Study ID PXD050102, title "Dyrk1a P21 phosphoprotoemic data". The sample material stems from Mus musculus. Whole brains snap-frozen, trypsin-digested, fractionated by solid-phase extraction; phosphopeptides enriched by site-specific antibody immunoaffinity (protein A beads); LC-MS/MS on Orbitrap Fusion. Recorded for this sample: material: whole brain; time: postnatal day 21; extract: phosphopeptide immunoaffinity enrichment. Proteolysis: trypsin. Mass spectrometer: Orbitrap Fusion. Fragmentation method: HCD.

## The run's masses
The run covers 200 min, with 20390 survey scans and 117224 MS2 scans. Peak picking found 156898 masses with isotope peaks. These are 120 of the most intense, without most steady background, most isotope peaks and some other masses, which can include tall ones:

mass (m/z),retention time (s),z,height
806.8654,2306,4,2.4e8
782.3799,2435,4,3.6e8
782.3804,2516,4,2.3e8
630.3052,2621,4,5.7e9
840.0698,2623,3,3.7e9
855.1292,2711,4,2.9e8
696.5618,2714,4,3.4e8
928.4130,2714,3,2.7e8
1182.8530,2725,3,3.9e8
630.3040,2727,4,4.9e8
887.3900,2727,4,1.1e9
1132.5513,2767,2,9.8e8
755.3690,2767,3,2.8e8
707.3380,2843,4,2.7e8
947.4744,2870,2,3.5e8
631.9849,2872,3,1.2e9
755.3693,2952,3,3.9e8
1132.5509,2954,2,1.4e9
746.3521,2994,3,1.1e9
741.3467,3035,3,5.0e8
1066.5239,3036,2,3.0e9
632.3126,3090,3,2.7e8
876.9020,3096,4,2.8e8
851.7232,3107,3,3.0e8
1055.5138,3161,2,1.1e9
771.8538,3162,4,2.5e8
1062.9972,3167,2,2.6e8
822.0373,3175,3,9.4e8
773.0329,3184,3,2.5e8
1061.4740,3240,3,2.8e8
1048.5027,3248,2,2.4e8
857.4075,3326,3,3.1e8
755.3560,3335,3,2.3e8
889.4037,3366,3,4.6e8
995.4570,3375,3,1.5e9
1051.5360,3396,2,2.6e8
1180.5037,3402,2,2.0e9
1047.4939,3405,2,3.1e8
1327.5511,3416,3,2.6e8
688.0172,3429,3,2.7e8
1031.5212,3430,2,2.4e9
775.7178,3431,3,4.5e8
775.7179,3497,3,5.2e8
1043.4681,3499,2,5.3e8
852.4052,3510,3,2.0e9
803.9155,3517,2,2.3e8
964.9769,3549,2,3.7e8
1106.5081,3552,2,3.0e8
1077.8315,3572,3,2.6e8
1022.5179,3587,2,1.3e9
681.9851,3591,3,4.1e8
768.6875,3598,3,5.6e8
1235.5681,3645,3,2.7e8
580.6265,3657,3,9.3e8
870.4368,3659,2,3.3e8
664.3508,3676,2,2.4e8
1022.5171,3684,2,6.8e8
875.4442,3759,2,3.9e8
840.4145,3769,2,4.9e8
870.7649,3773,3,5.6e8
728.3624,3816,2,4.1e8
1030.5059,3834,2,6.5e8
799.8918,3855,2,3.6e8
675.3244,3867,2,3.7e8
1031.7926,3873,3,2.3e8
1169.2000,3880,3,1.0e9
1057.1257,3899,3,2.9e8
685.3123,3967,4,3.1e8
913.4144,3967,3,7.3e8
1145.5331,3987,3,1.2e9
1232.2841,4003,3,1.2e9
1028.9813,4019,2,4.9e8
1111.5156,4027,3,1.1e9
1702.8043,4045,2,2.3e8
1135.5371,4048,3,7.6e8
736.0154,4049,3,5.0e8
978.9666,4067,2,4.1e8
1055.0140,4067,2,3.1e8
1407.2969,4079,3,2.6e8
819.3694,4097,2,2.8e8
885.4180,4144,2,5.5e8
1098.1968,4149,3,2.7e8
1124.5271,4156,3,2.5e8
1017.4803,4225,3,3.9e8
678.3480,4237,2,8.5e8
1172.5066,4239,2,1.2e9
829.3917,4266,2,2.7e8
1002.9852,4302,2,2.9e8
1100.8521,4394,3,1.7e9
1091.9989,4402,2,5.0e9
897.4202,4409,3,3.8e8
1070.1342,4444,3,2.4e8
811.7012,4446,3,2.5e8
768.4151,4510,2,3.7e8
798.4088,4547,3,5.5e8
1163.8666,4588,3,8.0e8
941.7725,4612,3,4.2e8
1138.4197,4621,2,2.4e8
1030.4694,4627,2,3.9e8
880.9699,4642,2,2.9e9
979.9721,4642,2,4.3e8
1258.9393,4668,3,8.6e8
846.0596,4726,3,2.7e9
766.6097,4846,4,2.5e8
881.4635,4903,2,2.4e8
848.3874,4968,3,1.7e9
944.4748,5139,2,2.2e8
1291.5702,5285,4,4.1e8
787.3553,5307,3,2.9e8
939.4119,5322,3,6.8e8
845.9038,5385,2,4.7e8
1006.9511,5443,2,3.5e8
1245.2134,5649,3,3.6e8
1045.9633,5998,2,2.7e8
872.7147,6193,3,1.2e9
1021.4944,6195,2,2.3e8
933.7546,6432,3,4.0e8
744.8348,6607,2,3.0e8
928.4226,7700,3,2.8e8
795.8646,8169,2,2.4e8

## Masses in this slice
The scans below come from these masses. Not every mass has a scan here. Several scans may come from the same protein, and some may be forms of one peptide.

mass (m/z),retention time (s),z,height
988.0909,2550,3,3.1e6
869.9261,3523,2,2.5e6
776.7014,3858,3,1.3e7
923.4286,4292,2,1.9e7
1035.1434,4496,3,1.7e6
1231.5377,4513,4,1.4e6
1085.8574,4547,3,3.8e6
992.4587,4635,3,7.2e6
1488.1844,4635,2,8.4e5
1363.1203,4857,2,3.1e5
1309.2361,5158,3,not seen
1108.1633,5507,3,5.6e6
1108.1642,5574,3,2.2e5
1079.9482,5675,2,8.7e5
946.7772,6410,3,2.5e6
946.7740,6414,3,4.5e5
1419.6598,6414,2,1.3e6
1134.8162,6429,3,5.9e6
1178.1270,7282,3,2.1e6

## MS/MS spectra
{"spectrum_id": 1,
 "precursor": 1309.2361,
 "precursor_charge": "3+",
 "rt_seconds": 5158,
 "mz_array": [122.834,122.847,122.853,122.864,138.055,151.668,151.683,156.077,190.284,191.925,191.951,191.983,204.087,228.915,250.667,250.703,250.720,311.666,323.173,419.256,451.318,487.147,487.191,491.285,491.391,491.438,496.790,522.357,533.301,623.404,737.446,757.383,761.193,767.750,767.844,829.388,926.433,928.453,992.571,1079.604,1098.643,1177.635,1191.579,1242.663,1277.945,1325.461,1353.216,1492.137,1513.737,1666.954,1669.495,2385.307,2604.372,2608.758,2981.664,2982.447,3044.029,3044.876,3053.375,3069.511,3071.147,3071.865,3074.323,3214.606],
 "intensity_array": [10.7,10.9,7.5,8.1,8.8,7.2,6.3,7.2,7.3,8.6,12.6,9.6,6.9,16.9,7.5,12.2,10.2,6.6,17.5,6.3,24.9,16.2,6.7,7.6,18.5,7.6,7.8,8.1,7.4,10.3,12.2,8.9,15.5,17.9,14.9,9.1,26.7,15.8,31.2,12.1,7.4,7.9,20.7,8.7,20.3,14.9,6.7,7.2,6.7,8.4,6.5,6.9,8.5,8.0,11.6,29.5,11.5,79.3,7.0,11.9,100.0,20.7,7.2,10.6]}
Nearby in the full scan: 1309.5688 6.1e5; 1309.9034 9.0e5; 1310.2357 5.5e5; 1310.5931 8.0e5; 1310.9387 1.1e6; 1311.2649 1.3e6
Interpreted peaks: y1 (451.318); y2 (522.357); y3 (623.404); y4 (737.446); y7 (992.571); y7^2 (496.790); y8 (1079.604); y9 (1242.663); b1 (419.256); b2 (533.301); y24-NH3^2 (1492.137)
Proposed sequence: [TMTpro]-NNPES[Phospho]DEET[Phospho]NTDEETEQSAVYSPSANTAK[TMTpro]
Estimated confidence: less likely, 20%
Close rivals: [TMTpro]-NNPES[Phospho]DEETNTDEETEQS[Phospho]AVYSPSANTAK[TMTpro], less likely, 20%; [TMTpro]-NNPES[Phospho]DEETNT[Phospho]DEETEQSAVYSPSANTAK[TMTpro], less likely, 10%; [TMTpro]-NNPES[Phospho]DEETNTDEET[Phospho]EQSAVYSPSANTAK[TMTpro], less likely, 10%; something unlisted, about even, 40%
Positional isomers that this scan does not fully resolve.

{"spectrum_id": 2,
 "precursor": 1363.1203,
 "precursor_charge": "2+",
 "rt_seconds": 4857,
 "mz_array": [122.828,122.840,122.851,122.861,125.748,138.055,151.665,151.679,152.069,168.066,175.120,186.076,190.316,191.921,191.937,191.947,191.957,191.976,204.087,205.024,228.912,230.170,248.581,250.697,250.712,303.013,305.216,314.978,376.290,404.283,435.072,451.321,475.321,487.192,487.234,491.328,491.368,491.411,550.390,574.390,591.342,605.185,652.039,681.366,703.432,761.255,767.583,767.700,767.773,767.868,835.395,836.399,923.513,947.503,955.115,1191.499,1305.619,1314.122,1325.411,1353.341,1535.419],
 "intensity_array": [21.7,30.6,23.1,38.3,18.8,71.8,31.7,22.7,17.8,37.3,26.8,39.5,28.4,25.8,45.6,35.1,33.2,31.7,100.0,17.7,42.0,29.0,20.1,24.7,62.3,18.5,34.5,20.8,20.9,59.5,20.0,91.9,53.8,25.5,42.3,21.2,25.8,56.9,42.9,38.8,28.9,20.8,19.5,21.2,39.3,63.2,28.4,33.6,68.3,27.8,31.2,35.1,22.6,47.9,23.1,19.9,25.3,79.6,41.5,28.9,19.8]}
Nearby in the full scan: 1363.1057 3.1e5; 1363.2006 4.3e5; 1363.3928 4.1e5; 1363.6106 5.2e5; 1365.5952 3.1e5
Interpreted peaks: y1 (451.321); y2 (550.390); b1 (404.283); b2 (475.321); b3 (574.390); b4 (703.432); b6 (947.503); a1 (376.290); precursor-H3PO4^2 (1314.122); whole tag (305.216)
Proposed sequence: [TMTpro]-VAVEEDAES[Phospho]EDEDEEDVK[TMTpro]
Estimated confidence: highly likely, 90%

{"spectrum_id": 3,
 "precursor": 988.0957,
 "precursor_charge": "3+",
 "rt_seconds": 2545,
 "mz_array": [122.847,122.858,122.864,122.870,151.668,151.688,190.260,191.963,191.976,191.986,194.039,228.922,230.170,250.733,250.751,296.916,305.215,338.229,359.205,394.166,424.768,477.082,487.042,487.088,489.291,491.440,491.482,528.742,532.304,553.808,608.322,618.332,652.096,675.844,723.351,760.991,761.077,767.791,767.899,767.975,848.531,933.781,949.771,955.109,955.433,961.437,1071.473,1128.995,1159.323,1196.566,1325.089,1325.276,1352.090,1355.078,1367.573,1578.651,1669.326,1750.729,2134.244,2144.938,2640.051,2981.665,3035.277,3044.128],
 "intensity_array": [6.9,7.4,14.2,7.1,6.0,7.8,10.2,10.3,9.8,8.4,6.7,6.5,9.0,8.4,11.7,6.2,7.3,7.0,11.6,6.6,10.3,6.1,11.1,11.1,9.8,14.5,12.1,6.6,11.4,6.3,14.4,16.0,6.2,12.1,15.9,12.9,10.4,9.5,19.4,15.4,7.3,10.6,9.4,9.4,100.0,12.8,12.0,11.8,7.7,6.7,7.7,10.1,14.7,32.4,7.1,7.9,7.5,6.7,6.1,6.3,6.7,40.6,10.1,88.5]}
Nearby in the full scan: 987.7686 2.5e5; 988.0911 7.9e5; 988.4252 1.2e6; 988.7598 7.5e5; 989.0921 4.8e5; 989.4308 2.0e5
Interpreted peaks: y3 (359.205); y5 (848.531); y5^2 (424.768); y6^2 (489.291); y7^2 (553.808); y8^2 (618.332); y9^2 (675.844); y14^2 (955.433); b3 (608.322); b4 (723.351); y16-H3PO4^2 (1071.473); y17-H3PO4^2 (1128.995); whole tag (305.215)
Proposed sequence: [TMTpro]-STDDYS[Phospho]EADEDDEEEGK[TMTpro]PSR
Estimated confidence: highly likely, 85%
Close rivals: [TMTpro]-STDDY[Phospho]SEADEDDEEEGK[TMTpro]PSR, less likely, 5%
Positional isomers that this scan does not fully resolve.

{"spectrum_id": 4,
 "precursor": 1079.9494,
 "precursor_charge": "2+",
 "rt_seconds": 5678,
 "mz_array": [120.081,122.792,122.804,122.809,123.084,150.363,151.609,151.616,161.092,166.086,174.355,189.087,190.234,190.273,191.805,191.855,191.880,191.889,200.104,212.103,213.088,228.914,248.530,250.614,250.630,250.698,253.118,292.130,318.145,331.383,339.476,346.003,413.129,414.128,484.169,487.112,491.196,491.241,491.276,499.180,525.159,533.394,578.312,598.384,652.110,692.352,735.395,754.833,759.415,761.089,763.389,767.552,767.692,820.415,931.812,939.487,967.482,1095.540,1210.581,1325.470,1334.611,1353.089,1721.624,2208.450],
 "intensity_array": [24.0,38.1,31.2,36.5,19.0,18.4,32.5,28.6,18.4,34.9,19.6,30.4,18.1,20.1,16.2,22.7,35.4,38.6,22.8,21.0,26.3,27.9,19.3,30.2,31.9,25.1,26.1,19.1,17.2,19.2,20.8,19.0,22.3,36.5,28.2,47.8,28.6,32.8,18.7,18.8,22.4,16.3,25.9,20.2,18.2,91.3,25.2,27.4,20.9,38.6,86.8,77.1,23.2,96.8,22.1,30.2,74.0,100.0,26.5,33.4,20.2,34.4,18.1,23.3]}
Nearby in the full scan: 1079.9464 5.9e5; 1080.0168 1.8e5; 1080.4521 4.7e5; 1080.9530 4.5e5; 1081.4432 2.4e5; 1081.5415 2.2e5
Interpreted peaks: y1 (166.086); y2 (253.118); b2 (491.276); b3 (578.312); b4 (692.352); b5 (763.389); b6 (820.415); b7 (967.482); b8 (1095.540); a5 (735.395); a7 (939.487); imm. F (120.081)
Proposed sequence: [TMTpro]-GESNAGFQNS[Phospho]DDAQTSF
Estimated confidence: highly likely, 90%
Close rivals: [TMTpro]-GESNAGFQNSDDAQT[Phospho]SF, less likely, 5%
Positional isomers that this scan does not fully resolve.

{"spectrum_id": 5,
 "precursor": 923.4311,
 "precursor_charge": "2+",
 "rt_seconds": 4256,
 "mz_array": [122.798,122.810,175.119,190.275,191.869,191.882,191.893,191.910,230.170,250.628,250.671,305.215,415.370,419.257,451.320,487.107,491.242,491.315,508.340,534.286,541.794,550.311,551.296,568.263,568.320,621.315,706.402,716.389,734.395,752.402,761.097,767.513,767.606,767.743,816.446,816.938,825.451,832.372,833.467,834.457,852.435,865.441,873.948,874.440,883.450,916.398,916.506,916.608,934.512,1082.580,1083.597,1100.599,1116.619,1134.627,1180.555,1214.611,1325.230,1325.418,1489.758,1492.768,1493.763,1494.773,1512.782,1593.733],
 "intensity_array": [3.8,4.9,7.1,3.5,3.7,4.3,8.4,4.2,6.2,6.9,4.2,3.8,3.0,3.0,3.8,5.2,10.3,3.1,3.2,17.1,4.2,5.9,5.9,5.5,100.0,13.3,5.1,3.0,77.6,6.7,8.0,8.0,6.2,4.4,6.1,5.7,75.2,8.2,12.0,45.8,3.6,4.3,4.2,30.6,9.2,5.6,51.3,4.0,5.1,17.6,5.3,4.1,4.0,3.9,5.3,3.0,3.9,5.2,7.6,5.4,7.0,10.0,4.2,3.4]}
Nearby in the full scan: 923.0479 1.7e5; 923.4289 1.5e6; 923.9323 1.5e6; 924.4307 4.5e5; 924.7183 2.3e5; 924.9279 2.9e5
Interpreted peaks: y1 (175.119); y5 (568.320); y7 (832.372); b1 (419.257); b2 (534.286); b3 (621.315); b4 (734.395); b5 (833.467); y5-NH3 (551.296); b4-H2O (716.389); b5-NH3 (816.446); b6-H3PO4 (916.506); b8-H3PO4 (1180.555); a4 (706.402); precursor-H3PO4^2 (874.440); whole tag (305.215)
Proposed sequence: [TMTpro]-NDSIVT[Phospho]PS[Phospho]PPQAR
Estimated confidence: almost certain, 99%

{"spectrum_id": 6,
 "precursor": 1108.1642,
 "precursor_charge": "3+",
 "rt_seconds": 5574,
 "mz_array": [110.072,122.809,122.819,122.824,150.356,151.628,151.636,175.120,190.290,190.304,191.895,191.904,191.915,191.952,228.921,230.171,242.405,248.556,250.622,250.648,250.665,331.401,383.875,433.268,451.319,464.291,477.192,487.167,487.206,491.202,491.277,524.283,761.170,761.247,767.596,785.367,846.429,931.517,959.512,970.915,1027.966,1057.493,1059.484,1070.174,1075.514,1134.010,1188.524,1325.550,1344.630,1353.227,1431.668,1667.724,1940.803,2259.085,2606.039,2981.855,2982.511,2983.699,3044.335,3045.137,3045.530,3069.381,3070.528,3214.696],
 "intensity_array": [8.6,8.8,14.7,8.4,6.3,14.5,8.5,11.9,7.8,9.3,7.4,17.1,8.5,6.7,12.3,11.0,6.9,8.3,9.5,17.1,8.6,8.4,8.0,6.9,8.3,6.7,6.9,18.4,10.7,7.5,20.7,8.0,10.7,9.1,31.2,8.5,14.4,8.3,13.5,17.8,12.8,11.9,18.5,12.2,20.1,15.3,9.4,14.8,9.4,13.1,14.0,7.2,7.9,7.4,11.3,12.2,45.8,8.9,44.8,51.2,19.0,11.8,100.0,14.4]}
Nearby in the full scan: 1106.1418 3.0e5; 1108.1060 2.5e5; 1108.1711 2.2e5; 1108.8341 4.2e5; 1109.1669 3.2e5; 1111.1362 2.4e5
Interpreted peaks: y1 (175.120); y10 (1059.484); y11 (1188.524); y13 (1344.630); y14 (1431.668); y18 (1940.803); y18^2 (970.915); b7 (1057.493); y6-H2O (785.367); b6-H3PO4 (846.429); b7-H3PO4 (959.512); precursor-H3PO4^3 (1075.514); imm. H (110.072)
Proposed sequence: [TMTpro]-SAS[Phospho]AENIPDLPC[Carbamidomethyl]DHSGVEGAAGELC[Carbamidomethyl]PER
Estimated confidence: about even, 50%
Close rivals: [TMTpro]-S[Phospho]ASAENIPDLPC[Carbamidomethyl]DHSGVEGAAGELC[Carbamidomethyl]PER, about even, 40%
Positional isomers that this scan does not fully resolve.

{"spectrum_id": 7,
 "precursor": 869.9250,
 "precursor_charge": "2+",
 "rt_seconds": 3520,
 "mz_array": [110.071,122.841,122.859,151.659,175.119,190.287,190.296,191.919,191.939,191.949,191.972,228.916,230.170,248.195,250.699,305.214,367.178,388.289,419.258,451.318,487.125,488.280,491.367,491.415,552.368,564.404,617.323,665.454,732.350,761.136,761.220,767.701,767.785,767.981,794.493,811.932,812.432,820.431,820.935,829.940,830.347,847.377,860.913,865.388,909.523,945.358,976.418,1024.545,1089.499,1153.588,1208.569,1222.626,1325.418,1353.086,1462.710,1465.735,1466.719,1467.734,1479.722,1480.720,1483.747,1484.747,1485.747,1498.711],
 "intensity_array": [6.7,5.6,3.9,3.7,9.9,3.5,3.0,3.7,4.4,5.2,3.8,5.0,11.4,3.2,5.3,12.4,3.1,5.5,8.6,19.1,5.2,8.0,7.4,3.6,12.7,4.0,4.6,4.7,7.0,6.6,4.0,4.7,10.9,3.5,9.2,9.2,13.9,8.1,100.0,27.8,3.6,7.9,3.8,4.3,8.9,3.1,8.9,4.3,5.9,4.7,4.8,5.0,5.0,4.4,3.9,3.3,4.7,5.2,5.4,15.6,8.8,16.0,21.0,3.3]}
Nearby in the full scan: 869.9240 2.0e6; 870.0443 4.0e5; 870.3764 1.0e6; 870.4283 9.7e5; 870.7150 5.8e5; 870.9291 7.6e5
Interpreted peaks: y1 (451.318); y2 (552.368); y3 (665.454); y4 (794.493); y5 (909.523); y6 (1024.545); y7 (1153.588); b1 (419.258); b5 (945.358); y8-H3PO4 (1222.626); b2-H3PO4 (488.280); b3-H3PO4 (617.323); b4-H3PO4 (732.350); b5-H3PO4 (847.377); b6-H3PO4 (976.418); b7-H3PO4 (1089.499); precursor-H3PO4^2 (820.935); precursor-H2O^2 (860.913); whole tag (305.214)
Proposed sequence: [TMTpro]-NS[Phospho]EDDELTK[TMTpro]
Estimated confidence: almost certain, 99%

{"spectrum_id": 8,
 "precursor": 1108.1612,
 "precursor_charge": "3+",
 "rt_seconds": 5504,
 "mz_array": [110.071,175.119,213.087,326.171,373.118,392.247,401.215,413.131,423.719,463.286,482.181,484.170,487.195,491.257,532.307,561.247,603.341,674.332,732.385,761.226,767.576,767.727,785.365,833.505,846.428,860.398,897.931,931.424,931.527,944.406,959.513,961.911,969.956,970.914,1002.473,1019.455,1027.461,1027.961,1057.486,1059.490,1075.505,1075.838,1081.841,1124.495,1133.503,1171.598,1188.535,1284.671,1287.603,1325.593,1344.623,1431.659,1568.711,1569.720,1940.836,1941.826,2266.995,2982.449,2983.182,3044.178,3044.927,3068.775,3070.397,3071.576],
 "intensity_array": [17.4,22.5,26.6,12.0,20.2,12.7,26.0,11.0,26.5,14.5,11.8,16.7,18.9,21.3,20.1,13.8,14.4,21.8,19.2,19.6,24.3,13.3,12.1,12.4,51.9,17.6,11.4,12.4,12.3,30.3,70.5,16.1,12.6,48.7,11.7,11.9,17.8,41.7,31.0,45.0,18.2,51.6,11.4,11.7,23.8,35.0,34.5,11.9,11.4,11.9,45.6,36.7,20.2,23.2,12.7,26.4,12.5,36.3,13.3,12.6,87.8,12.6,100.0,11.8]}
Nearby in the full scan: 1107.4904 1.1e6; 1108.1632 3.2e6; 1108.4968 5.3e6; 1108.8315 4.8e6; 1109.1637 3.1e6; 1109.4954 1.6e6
Interpreted peaks: y1 (175.119); y3 (401.215); y4 (561.247); y5 (674.332); y7 (860.398); y8 (931.424); y9 (1002.473); y10 (1059.490); y11 (1188.535); y12 (1287.603); y13 (1344.623); y14 (1431.659); y15 (1568.711); y18 (1940.836); y18^2 (970.914); y19^2 (1027.461); y21^2 (1133.503); b1 (392.247); b2 (463.286); b6 (944.406); b7 (1057.486); y6-H2O (785.365); y18-H2O^2 (961.911); y21-H2O^2 (1124.495); b3-H3PO4 (532.307); b4-H3PO4 (603.341); b5-H3PO4 (732.385); b6-H3PO4 (846.428); b7-H3PO4 (959.513); b9-H3PO4 (1171.598); b10-H3PO4 (1284.671); precursor-H3PO4^3 (1075.505); internal-PD (213.087); internal-IPD (326.171); internal-PC[Carbamidomethyl]D (373.118); imm. H (110.071); y19^2+i (1027.961); precursor-H3PO4^3+i (1075.838); y15+i (1569.720); y18+i (1941.826)
Proposed sequence: [TMTpro]-SAS[Phospho]AENIPDLPC[Carbamidomethyl]DHSGVEGAAGELC[Carbamidomethyl]PER
Estimated confidence: almost certain, 99%

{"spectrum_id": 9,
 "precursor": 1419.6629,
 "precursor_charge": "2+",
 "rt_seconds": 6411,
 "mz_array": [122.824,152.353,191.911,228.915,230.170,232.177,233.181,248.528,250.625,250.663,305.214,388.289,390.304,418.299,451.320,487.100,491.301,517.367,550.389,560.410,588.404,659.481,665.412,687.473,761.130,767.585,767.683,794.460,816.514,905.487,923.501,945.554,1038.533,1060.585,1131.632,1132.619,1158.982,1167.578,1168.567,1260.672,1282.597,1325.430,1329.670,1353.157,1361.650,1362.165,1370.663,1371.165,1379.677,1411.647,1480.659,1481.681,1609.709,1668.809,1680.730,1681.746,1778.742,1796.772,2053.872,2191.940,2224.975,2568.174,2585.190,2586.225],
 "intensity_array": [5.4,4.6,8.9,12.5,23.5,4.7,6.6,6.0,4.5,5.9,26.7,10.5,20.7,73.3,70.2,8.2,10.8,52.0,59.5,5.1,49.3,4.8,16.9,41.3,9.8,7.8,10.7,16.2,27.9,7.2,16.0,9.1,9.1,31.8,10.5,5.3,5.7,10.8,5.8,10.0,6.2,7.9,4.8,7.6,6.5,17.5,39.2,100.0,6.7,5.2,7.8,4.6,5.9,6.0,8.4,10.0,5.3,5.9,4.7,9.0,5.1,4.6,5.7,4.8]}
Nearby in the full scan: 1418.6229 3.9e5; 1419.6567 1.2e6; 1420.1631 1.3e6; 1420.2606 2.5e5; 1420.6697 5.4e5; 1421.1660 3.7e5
Against scan 2, the neutral mass is about 113.09 Da heavier. Recurring here: scan 2's y1 and y2. Shifted by that mass: scan 2's b1 to 517.367 (b2 here), b2 to 588.404 (b3 here), b3 to 687.473 (b4 here), b4 to 816.514 (b5 here), b6 to 1060.585 (b7 here).
Interpreted peaks: y1 (451.320); y2 (550.389); y3 (665.412); y4 (794.460); y5 (923.501); y6 (1038.533); y7 (1167.578); y8 (1282.597); y9 (1411.647); b1 (418.299); b2 (517.367); b3 (588.404); b4 (687.473); b5 (816.514); b6 (945.554); b7 (1060.585); b8 (1131.632); b9 (1260.672); y5-H2O (905.487); y10-H3PO4 (1480.659); y11-H3PO4 (1609.709); y12-H3PO4 (1680.730); y15-H3PO4 (2053.872); a1 (390.304); a3 (560.410); a4 (659.481); precursor-H3PO4^2 (1370.663); whole tag (305.214); precursor-H3PO4^2+i (1371.165); y12-H3PO4+i (1681.746)
Proposed sequence: [TMTpro]-LVAVEEDAES[Phospho]EDEDEEDVK[TMTpro]
Estimated confidence: almost certain, 99%

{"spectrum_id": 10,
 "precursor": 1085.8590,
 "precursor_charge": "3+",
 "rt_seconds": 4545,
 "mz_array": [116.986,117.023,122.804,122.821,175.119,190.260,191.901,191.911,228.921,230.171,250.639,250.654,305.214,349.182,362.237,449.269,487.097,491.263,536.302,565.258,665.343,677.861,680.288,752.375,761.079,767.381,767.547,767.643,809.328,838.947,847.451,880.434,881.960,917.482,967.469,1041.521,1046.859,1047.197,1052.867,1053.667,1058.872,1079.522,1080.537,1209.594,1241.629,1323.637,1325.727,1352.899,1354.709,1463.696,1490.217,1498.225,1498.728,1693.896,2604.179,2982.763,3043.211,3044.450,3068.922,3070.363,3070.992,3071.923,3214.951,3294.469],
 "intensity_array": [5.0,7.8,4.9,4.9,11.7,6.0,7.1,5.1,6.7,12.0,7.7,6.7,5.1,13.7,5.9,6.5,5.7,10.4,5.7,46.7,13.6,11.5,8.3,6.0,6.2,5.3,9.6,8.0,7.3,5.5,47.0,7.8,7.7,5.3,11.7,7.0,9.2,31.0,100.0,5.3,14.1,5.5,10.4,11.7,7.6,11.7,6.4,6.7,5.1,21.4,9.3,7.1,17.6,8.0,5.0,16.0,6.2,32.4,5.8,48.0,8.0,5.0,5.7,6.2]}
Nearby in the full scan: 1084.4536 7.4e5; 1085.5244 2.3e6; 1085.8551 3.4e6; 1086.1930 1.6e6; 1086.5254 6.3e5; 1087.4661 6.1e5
Interpreted peaks: y1 (175.119); y3 (349.182); y5 (565.258); y6 (680.288); y7 (809.328); y8 (1241.629); y9 (1354.709); y9^2 (677.861); y12 (1693.896); y12^2 (847.451); b1 (362.237); b2 (449.269); b3 (536.302); b4 (665.343); b5 (752.375); b6 (880.434); b7 (967.469); b9 (1209.594); b10 (1323.637); y13-H3PO4^2 (881.960); y14-H3PO4^2 (917.482); b12-H3PO4 (1463.696); precursor-H3PO4^3 (1052.867); precursor-H2O^3 (1079.522); whole tag (305.214)
Proposed sequence: [TMTpro]-GSSESQSLENAS[Phospho]PEILK[TMTpro]EDSESSR with an M+1 precursor
Estimated confidence: almost certain, 99%

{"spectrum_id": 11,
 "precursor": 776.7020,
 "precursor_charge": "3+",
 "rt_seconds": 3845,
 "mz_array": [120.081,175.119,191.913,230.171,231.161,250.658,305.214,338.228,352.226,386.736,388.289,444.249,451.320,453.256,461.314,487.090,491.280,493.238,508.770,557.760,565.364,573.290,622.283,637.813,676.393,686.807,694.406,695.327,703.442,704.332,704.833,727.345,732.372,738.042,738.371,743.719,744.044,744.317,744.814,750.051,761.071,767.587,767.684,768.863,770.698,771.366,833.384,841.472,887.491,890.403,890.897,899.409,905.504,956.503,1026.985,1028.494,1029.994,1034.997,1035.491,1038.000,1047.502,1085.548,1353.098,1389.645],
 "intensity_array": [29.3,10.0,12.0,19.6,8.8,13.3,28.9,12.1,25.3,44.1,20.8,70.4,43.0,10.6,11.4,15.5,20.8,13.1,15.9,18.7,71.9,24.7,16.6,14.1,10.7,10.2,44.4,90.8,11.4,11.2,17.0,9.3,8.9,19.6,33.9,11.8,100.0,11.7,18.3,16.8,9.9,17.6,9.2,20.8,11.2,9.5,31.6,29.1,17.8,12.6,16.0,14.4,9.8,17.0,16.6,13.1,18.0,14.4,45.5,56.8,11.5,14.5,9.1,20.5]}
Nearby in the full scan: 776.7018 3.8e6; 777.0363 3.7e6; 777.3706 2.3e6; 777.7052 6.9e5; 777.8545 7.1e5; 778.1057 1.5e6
Interpreted peaks: y1 (451.320); y2 (565.364); y3 (694.406); y4 (841.472); y5 (956.503); y6 (1085.548); b1 (461.314); b1^2 (231.161); b3 (703.442); b3^2 (352.226); b5^2 (493.238); b6^2 (557.760); b7^2 (622.283); b8^2 (686.807); b9^2 (744.317); y3-H2O (676.393); b4-H3PO4^2 (386.736); b5-H3PO4 (887.491); b5-H3PO4^2 (444.249); b6-H3PO4^2 (508.770); b7-H3PO4^2 (573.290); b8-H3PO4^2 (637.813); b9-H3PO4 (1389.645); b9-H3PO4^2 (695.327); b10-H3PO4^2 (768.863); b11-H3PO4^2 (833.384); b12-H3PO4^2 (890.403); precursor-H3PO4^3 (744.044); precursor-H2O^3 (770.698); imm. F (120.081); whole tag (305.214); b9^2+i (744.814); b12-H3PO4^2+i (890.897)
Proposed sequence: [TMTpro]-RIES[Phospho]DEEEDFENK[TMTpro]
Estimated confidence: almost certain, 99%

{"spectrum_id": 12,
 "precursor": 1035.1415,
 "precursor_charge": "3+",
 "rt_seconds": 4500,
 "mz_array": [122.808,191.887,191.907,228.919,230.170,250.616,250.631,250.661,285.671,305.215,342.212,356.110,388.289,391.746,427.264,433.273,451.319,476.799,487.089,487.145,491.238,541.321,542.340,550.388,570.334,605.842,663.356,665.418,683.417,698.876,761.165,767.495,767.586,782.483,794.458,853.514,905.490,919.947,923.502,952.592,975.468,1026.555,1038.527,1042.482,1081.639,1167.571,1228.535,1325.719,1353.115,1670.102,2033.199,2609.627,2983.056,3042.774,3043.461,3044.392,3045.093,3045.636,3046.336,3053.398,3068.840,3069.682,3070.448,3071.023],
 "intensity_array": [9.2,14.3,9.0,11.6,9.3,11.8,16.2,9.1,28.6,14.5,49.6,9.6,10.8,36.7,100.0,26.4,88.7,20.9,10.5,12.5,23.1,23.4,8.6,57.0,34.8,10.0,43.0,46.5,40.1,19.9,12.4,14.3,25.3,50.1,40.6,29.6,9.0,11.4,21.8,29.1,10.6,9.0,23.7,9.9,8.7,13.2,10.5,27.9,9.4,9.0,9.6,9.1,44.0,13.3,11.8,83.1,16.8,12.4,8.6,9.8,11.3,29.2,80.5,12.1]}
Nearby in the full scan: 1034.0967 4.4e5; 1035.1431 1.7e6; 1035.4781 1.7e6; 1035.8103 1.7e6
Against scan 9, this peptide measures about 265.09 Da heavier. Recurring here: that scan's y1, y2, y3, y4, y5, y6 and y7.
Interpreted peaks: y1 (451.319); y2 (550.388); y3 (665.418); y4 (794.458); y5 (923.502); y6 (1038.527); y7 (1167.571); b1 (433.273); b2 (570.334); b2^2 (285.671); b3 (683.417); b3^2 (342.212); b4 (782.483); b4^2 (391.746); b5^2 (427.264); b6 (952.592); b6^2 (476.799); b7 (1081.639); b7^2 (541.321); b8^2 (605.842); b9^2 (663.356); b10^2 (698.876); y5-H2O (905.490); b14-H3PO4^2 (919.947); b19-H3PO4^2 (1228.535); a2 (542.340); whole tag (305.215)
Proposed sequence: [TMTpro]-QHLVAVEEDAES[Phospho]EDEDEEDVK[TMTpro]
Estimated confidence: almost certain, 99%

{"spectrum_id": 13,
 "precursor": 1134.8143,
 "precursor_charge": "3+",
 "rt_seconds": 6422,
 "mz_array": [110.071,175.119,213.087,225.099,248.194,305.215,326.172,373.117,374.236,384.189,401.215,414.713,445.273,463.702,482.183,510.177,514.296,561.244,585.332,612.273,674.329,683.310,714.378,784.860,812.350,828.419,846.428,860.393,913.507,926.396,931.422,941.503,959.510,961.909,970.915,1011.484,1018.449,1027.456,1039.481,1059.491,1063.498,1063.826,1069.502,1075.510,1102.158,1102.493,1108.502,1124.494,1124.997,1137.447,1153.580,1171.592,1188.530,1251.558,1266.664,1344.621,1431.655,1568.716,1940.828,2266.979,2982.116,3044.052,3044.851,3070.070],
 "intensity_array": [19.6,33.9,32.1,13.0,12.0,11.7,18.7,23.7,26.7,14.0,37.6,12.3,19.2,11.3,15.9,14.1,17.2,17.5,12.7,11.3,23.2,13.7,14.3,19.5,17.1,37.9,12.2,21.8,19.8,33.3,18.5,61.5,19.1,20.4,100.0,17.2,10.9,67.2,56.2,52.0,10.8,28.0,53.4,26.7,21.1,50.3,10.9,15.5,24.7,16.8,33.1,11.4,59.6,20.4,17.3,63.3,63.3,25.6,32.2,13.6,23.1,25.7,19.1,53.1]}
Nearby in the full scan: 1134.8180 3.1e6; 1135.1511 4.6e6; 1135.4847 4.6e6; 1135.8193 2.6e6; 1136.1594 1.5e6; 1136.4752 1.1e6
Against scan 8, the neutral mass is about 79.96 Da heavier. Recurring here: that scan's y10, y11, y13, y14, y15, y18, y18^2 and y19^2. Moved by the same mass: that scan's b7 to 1137.447.
Interpreted peaks: y1 (175.119); y3 (401.215); y4 (561.244); y5 (674.329); y7 (860.393); y8 (931.422); y10 (1059.491); y11 (1188.530); y13 (1344.621); y14 (1431.655); y15 (1568.716); y15^2 (784.860); y18 (1940.828); y18^2 (970.915); y19^2 (1027.456); b7 (1137.447); y3-NH3 (384.189); y18-H2O^2 (961.909); y19-H2O^2 (1018.449); y21-H2O^2 (1124.494); b2-H3PO4 (445.273); b3-H3PO4 (612.273); b4-H3PO4 (683.310); b5-H3PO4 (812.350); b6-H3PO4 (926.396); b7-H3PO4 (1039.481); b9-H3PO4 (1251.558); precursor-H3PO4^3 (1102.158); internal-PD (213.087); internal-HS (225.099); internal-IPD (326.172); internal-PC[Carbamidomethyl]D (373.117); internal-PC[Carbamidomethyl]DH (510.177); imm. H (110.071); whole tag (305.215); precursor-H3PO4^3+i (1102.493); y21-H2O^2+i (1124.997)
Proposed sequence: [TMTpro]-S[Phospho]AS[Phospho]AENIPDLPC[Carbamidomethyl]DHSGVEGAAGELC[Carbamidomethyl]PER
Estimated confidence: almost certain, 99%

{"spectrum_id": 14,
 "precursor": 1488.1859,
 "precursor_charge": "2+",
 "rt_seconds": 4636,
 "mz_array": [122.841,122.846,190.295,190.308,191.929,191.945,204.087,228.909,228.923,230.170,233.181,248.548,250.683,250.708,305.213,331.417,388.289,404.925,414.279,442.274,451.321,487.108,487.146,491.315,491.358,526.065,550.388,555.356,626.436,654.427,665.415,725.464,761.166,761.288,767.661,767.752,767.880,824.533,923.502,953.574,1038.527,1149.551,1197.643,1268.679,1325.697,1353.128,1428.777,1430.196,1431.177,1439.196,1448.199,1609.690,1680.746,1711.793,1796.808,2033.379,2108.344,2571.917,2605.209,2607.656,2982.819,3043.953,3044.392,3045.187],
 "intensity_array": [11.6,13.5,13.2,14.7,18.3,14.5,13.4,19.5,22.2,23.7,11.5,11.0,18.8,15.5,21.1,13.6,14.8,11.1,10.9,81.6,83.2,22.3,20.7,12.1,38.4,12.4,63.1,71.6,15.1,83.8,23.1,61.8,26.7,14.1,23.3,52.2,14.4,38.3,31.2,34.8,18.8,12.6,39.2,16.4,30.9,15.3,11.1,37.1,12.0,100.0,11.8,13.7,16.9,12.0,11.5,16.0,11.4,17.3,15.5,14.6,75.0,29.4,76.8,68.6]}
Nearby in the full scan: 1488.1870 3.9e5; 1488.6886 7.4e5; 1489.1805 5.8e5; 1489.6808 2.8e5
Against scan 12, the neutral mass is about 128.05 Da lighter. Shared peaks include scan 12's y1, y2, y3, y5 and y6. Moved by the same mass: that scan's b4 to 654.427 (b3 here), b6 to 824.533 (b5 here), b7 to 953.574 (b6 here).
Interpreted peaks: y1 (451.321); y2 (550.388); y3 (665.415); y5 (923.502); y6 (1038.527); b1 (442.274); b2 (555.356); b3 (654.427); b4 (725.464); b5 (824.533); b6 (953.574); b8 (1197.643); b9 (1268.679); y7-H2O (1149.551); y11-H3PO4 (1609.690); y12-H3PO4 (1680.746); a1 (414.279); a3 (626.436); precursor-H3PO4^2 (1439.196); whole tag (305.213)
Proposed sequence: [TMTpro]-HLVAVEEDAES[Phospho]EDEDEEDVK[TMTpro]
Estimated confidence: almost certain, 99%

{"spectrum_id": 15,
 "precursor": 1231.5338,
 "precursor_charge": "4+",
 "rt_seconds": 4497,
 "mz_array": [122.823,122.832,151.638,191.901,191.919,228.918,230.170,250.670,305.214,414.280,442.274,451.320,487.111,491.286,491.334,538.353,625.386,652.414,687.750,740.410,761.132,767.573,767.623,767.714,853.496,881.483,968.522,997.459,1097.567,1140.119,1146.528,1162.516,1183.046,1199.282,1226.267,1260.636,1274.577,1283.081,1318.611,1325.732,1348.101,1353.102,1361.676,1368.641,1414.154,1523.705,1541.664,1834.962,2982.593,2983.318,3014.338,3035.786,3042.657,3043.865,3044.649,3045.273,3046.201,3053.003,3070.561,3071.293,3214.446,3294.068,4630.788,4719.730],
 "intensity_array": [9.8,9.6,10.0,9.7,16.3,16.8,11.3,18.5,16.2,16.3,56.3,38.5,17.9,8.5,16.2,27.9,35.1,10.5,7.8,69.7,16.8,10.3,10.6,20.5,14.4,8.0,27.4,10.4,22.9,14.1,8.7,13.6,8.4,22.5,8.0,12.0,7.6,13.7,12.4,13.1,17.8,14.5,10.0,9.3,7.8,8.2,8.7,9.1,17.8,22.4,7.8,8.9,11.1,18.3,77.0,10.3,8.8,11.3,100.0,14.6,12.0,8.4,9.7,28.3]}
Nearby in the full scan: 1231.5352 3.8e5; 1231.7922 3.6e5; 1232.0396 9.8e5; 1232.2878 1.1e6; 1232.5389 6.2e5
Interpreted peaks: y1 (451.320); y2 (538.353); y3 (625.386); y4 (740.410); y5 (853.496); y6 (968.522); y7 (1097.567); y8 (1260.636); y9 (1361.676); y24 (3045.273); b1 (442.274); b3 (652.414); b5 (881.483); b15^2 (997.459); b21^2 (1283.081); b21-NH3^2 (1274.577); a1 (414.280); whole tag (305.214)
Proposed sequence: [TMTpro]-HPINDENQDGVMHSDGTGNLEEEQES[Phospho]EGETYEDIDSSK[TMTpro]
Estimated confidence: highly likely, 85%
Close rivals: something unlisted, less likely, 15%

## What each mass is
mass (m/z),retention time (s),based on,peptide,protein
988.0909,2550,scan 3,[TMTpro]-STDDYS[Phospho]EADEDDEEEGK[TMTpro]PSR (site uncertain),Rsf1
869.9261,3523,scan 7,[TMTpro]-NS[Phospho]EDDELTK[TMTpro],Rsf1
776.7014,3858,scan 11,[TMTpro]-RIES[Phospho]DEEEDFENK[TMTpro],Rsf1
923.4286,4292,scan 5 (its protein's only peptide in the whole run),[TMTpro]-NDSIVT[Phospho]PS[Phospho]PPQAR,Mff (rests on one peptide)
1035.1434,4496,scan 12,[TMTpro]-QHLVAVEEDAES[Phospho]EDEDEEDVK[TMTpro],Npm1
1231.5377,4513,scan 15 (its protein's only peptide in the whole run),[TMTpro]-HPINDENQDGVMHSDGTGNLEEEQES[Phospho]EGETYEDIDSSK[TMTpro],Fyb1 (rests on one peptide)
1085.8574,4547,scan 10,[TMTpro]-GSSESQSLENAS[Phospho]PEILK[TMTpro]EDSESSR with an M+1 precursor,Rsf1
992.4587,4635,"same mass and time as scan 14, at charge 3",[TMTpro]-HLVAVEEDAES[Phospho]EDEDEEDVK[TMTpro],Npm1
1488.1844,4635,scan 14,[TMTpro]-HLVAVEEDAES[Phospho]EDEDEEDVK[TMTpro],Npm1
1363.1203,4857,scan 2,[TMTpro]-VAVEEDAES[Phospho]EDEDEEDVK[TMTpro],Npm1
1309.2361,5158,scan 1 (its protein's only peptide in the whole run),[TMTpro]-NNPES[Phospho]DEET[Phospho]NTDEETEQSAVYSPSANTAK[TMTpro] (only a guess),"Stk33, if the peptide is right (rests on one peptide)"
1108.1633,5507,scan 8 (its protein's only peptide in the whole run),[TMTpro]-SAS[Phospho]AENIPDLPC[Carbamidomethyl]DHSGVEGAAGELC[Carbamidomethyl]PER,Hlcs (rests on one peptide)
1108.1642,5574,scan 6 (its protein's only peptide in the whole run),[TMTpro]-SAS[Phospho]AENIPDLPC[Carbamidomethyl]DHSGVEGAAGELC[Carbamidomethyl]PER (site uncertain),Hlcs (rests on one peptide)
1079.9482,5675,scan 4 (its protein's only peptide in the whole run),[TMTpro]-GESNAGFQNS[Phospho]DDAQTSF (site uncertain),Ace2 (rests on one peptide)
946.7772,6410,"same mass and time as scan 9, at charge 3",[TMTpro]-LVAVEEDAES[Phospho]EDEDEEDVK[TMTpro],Npm1
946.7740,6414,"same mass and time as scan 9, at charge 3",[TMTpro]-LVAVEEDAES[Phospho]EDEDEEDVK[TMTpro],Npm1
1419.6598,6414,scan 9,[TMTpro]-LVAVEEDAES[Phospho]EDEDEEDVK[TMTpro],Npm1
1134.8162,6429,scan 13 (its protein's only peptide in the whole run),[TMTpro]-S[Phospho]AS[Phospho]AENIPDLPC[Carbamidomethyl]DHSGVEGAAGELC[Carbamidomethyl]PER,Hlcs (rests on one peptide)
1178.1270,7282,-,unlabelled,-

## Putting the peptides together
- Scans 2, 9, 12 and 14: 4 peptides of Nucleophosmin (Npm1, Q61937). These scans cover residues 114-134 of its 292 residues.
- Scans 3, 7, 10 and 11: 4 peptides of Remodeling and spacing factor 1 (Rsf1, E9PWW9). These scans cover residues 657-680, 1261-1269, 1281-1300 and 1344-1356 of its 1441 residues.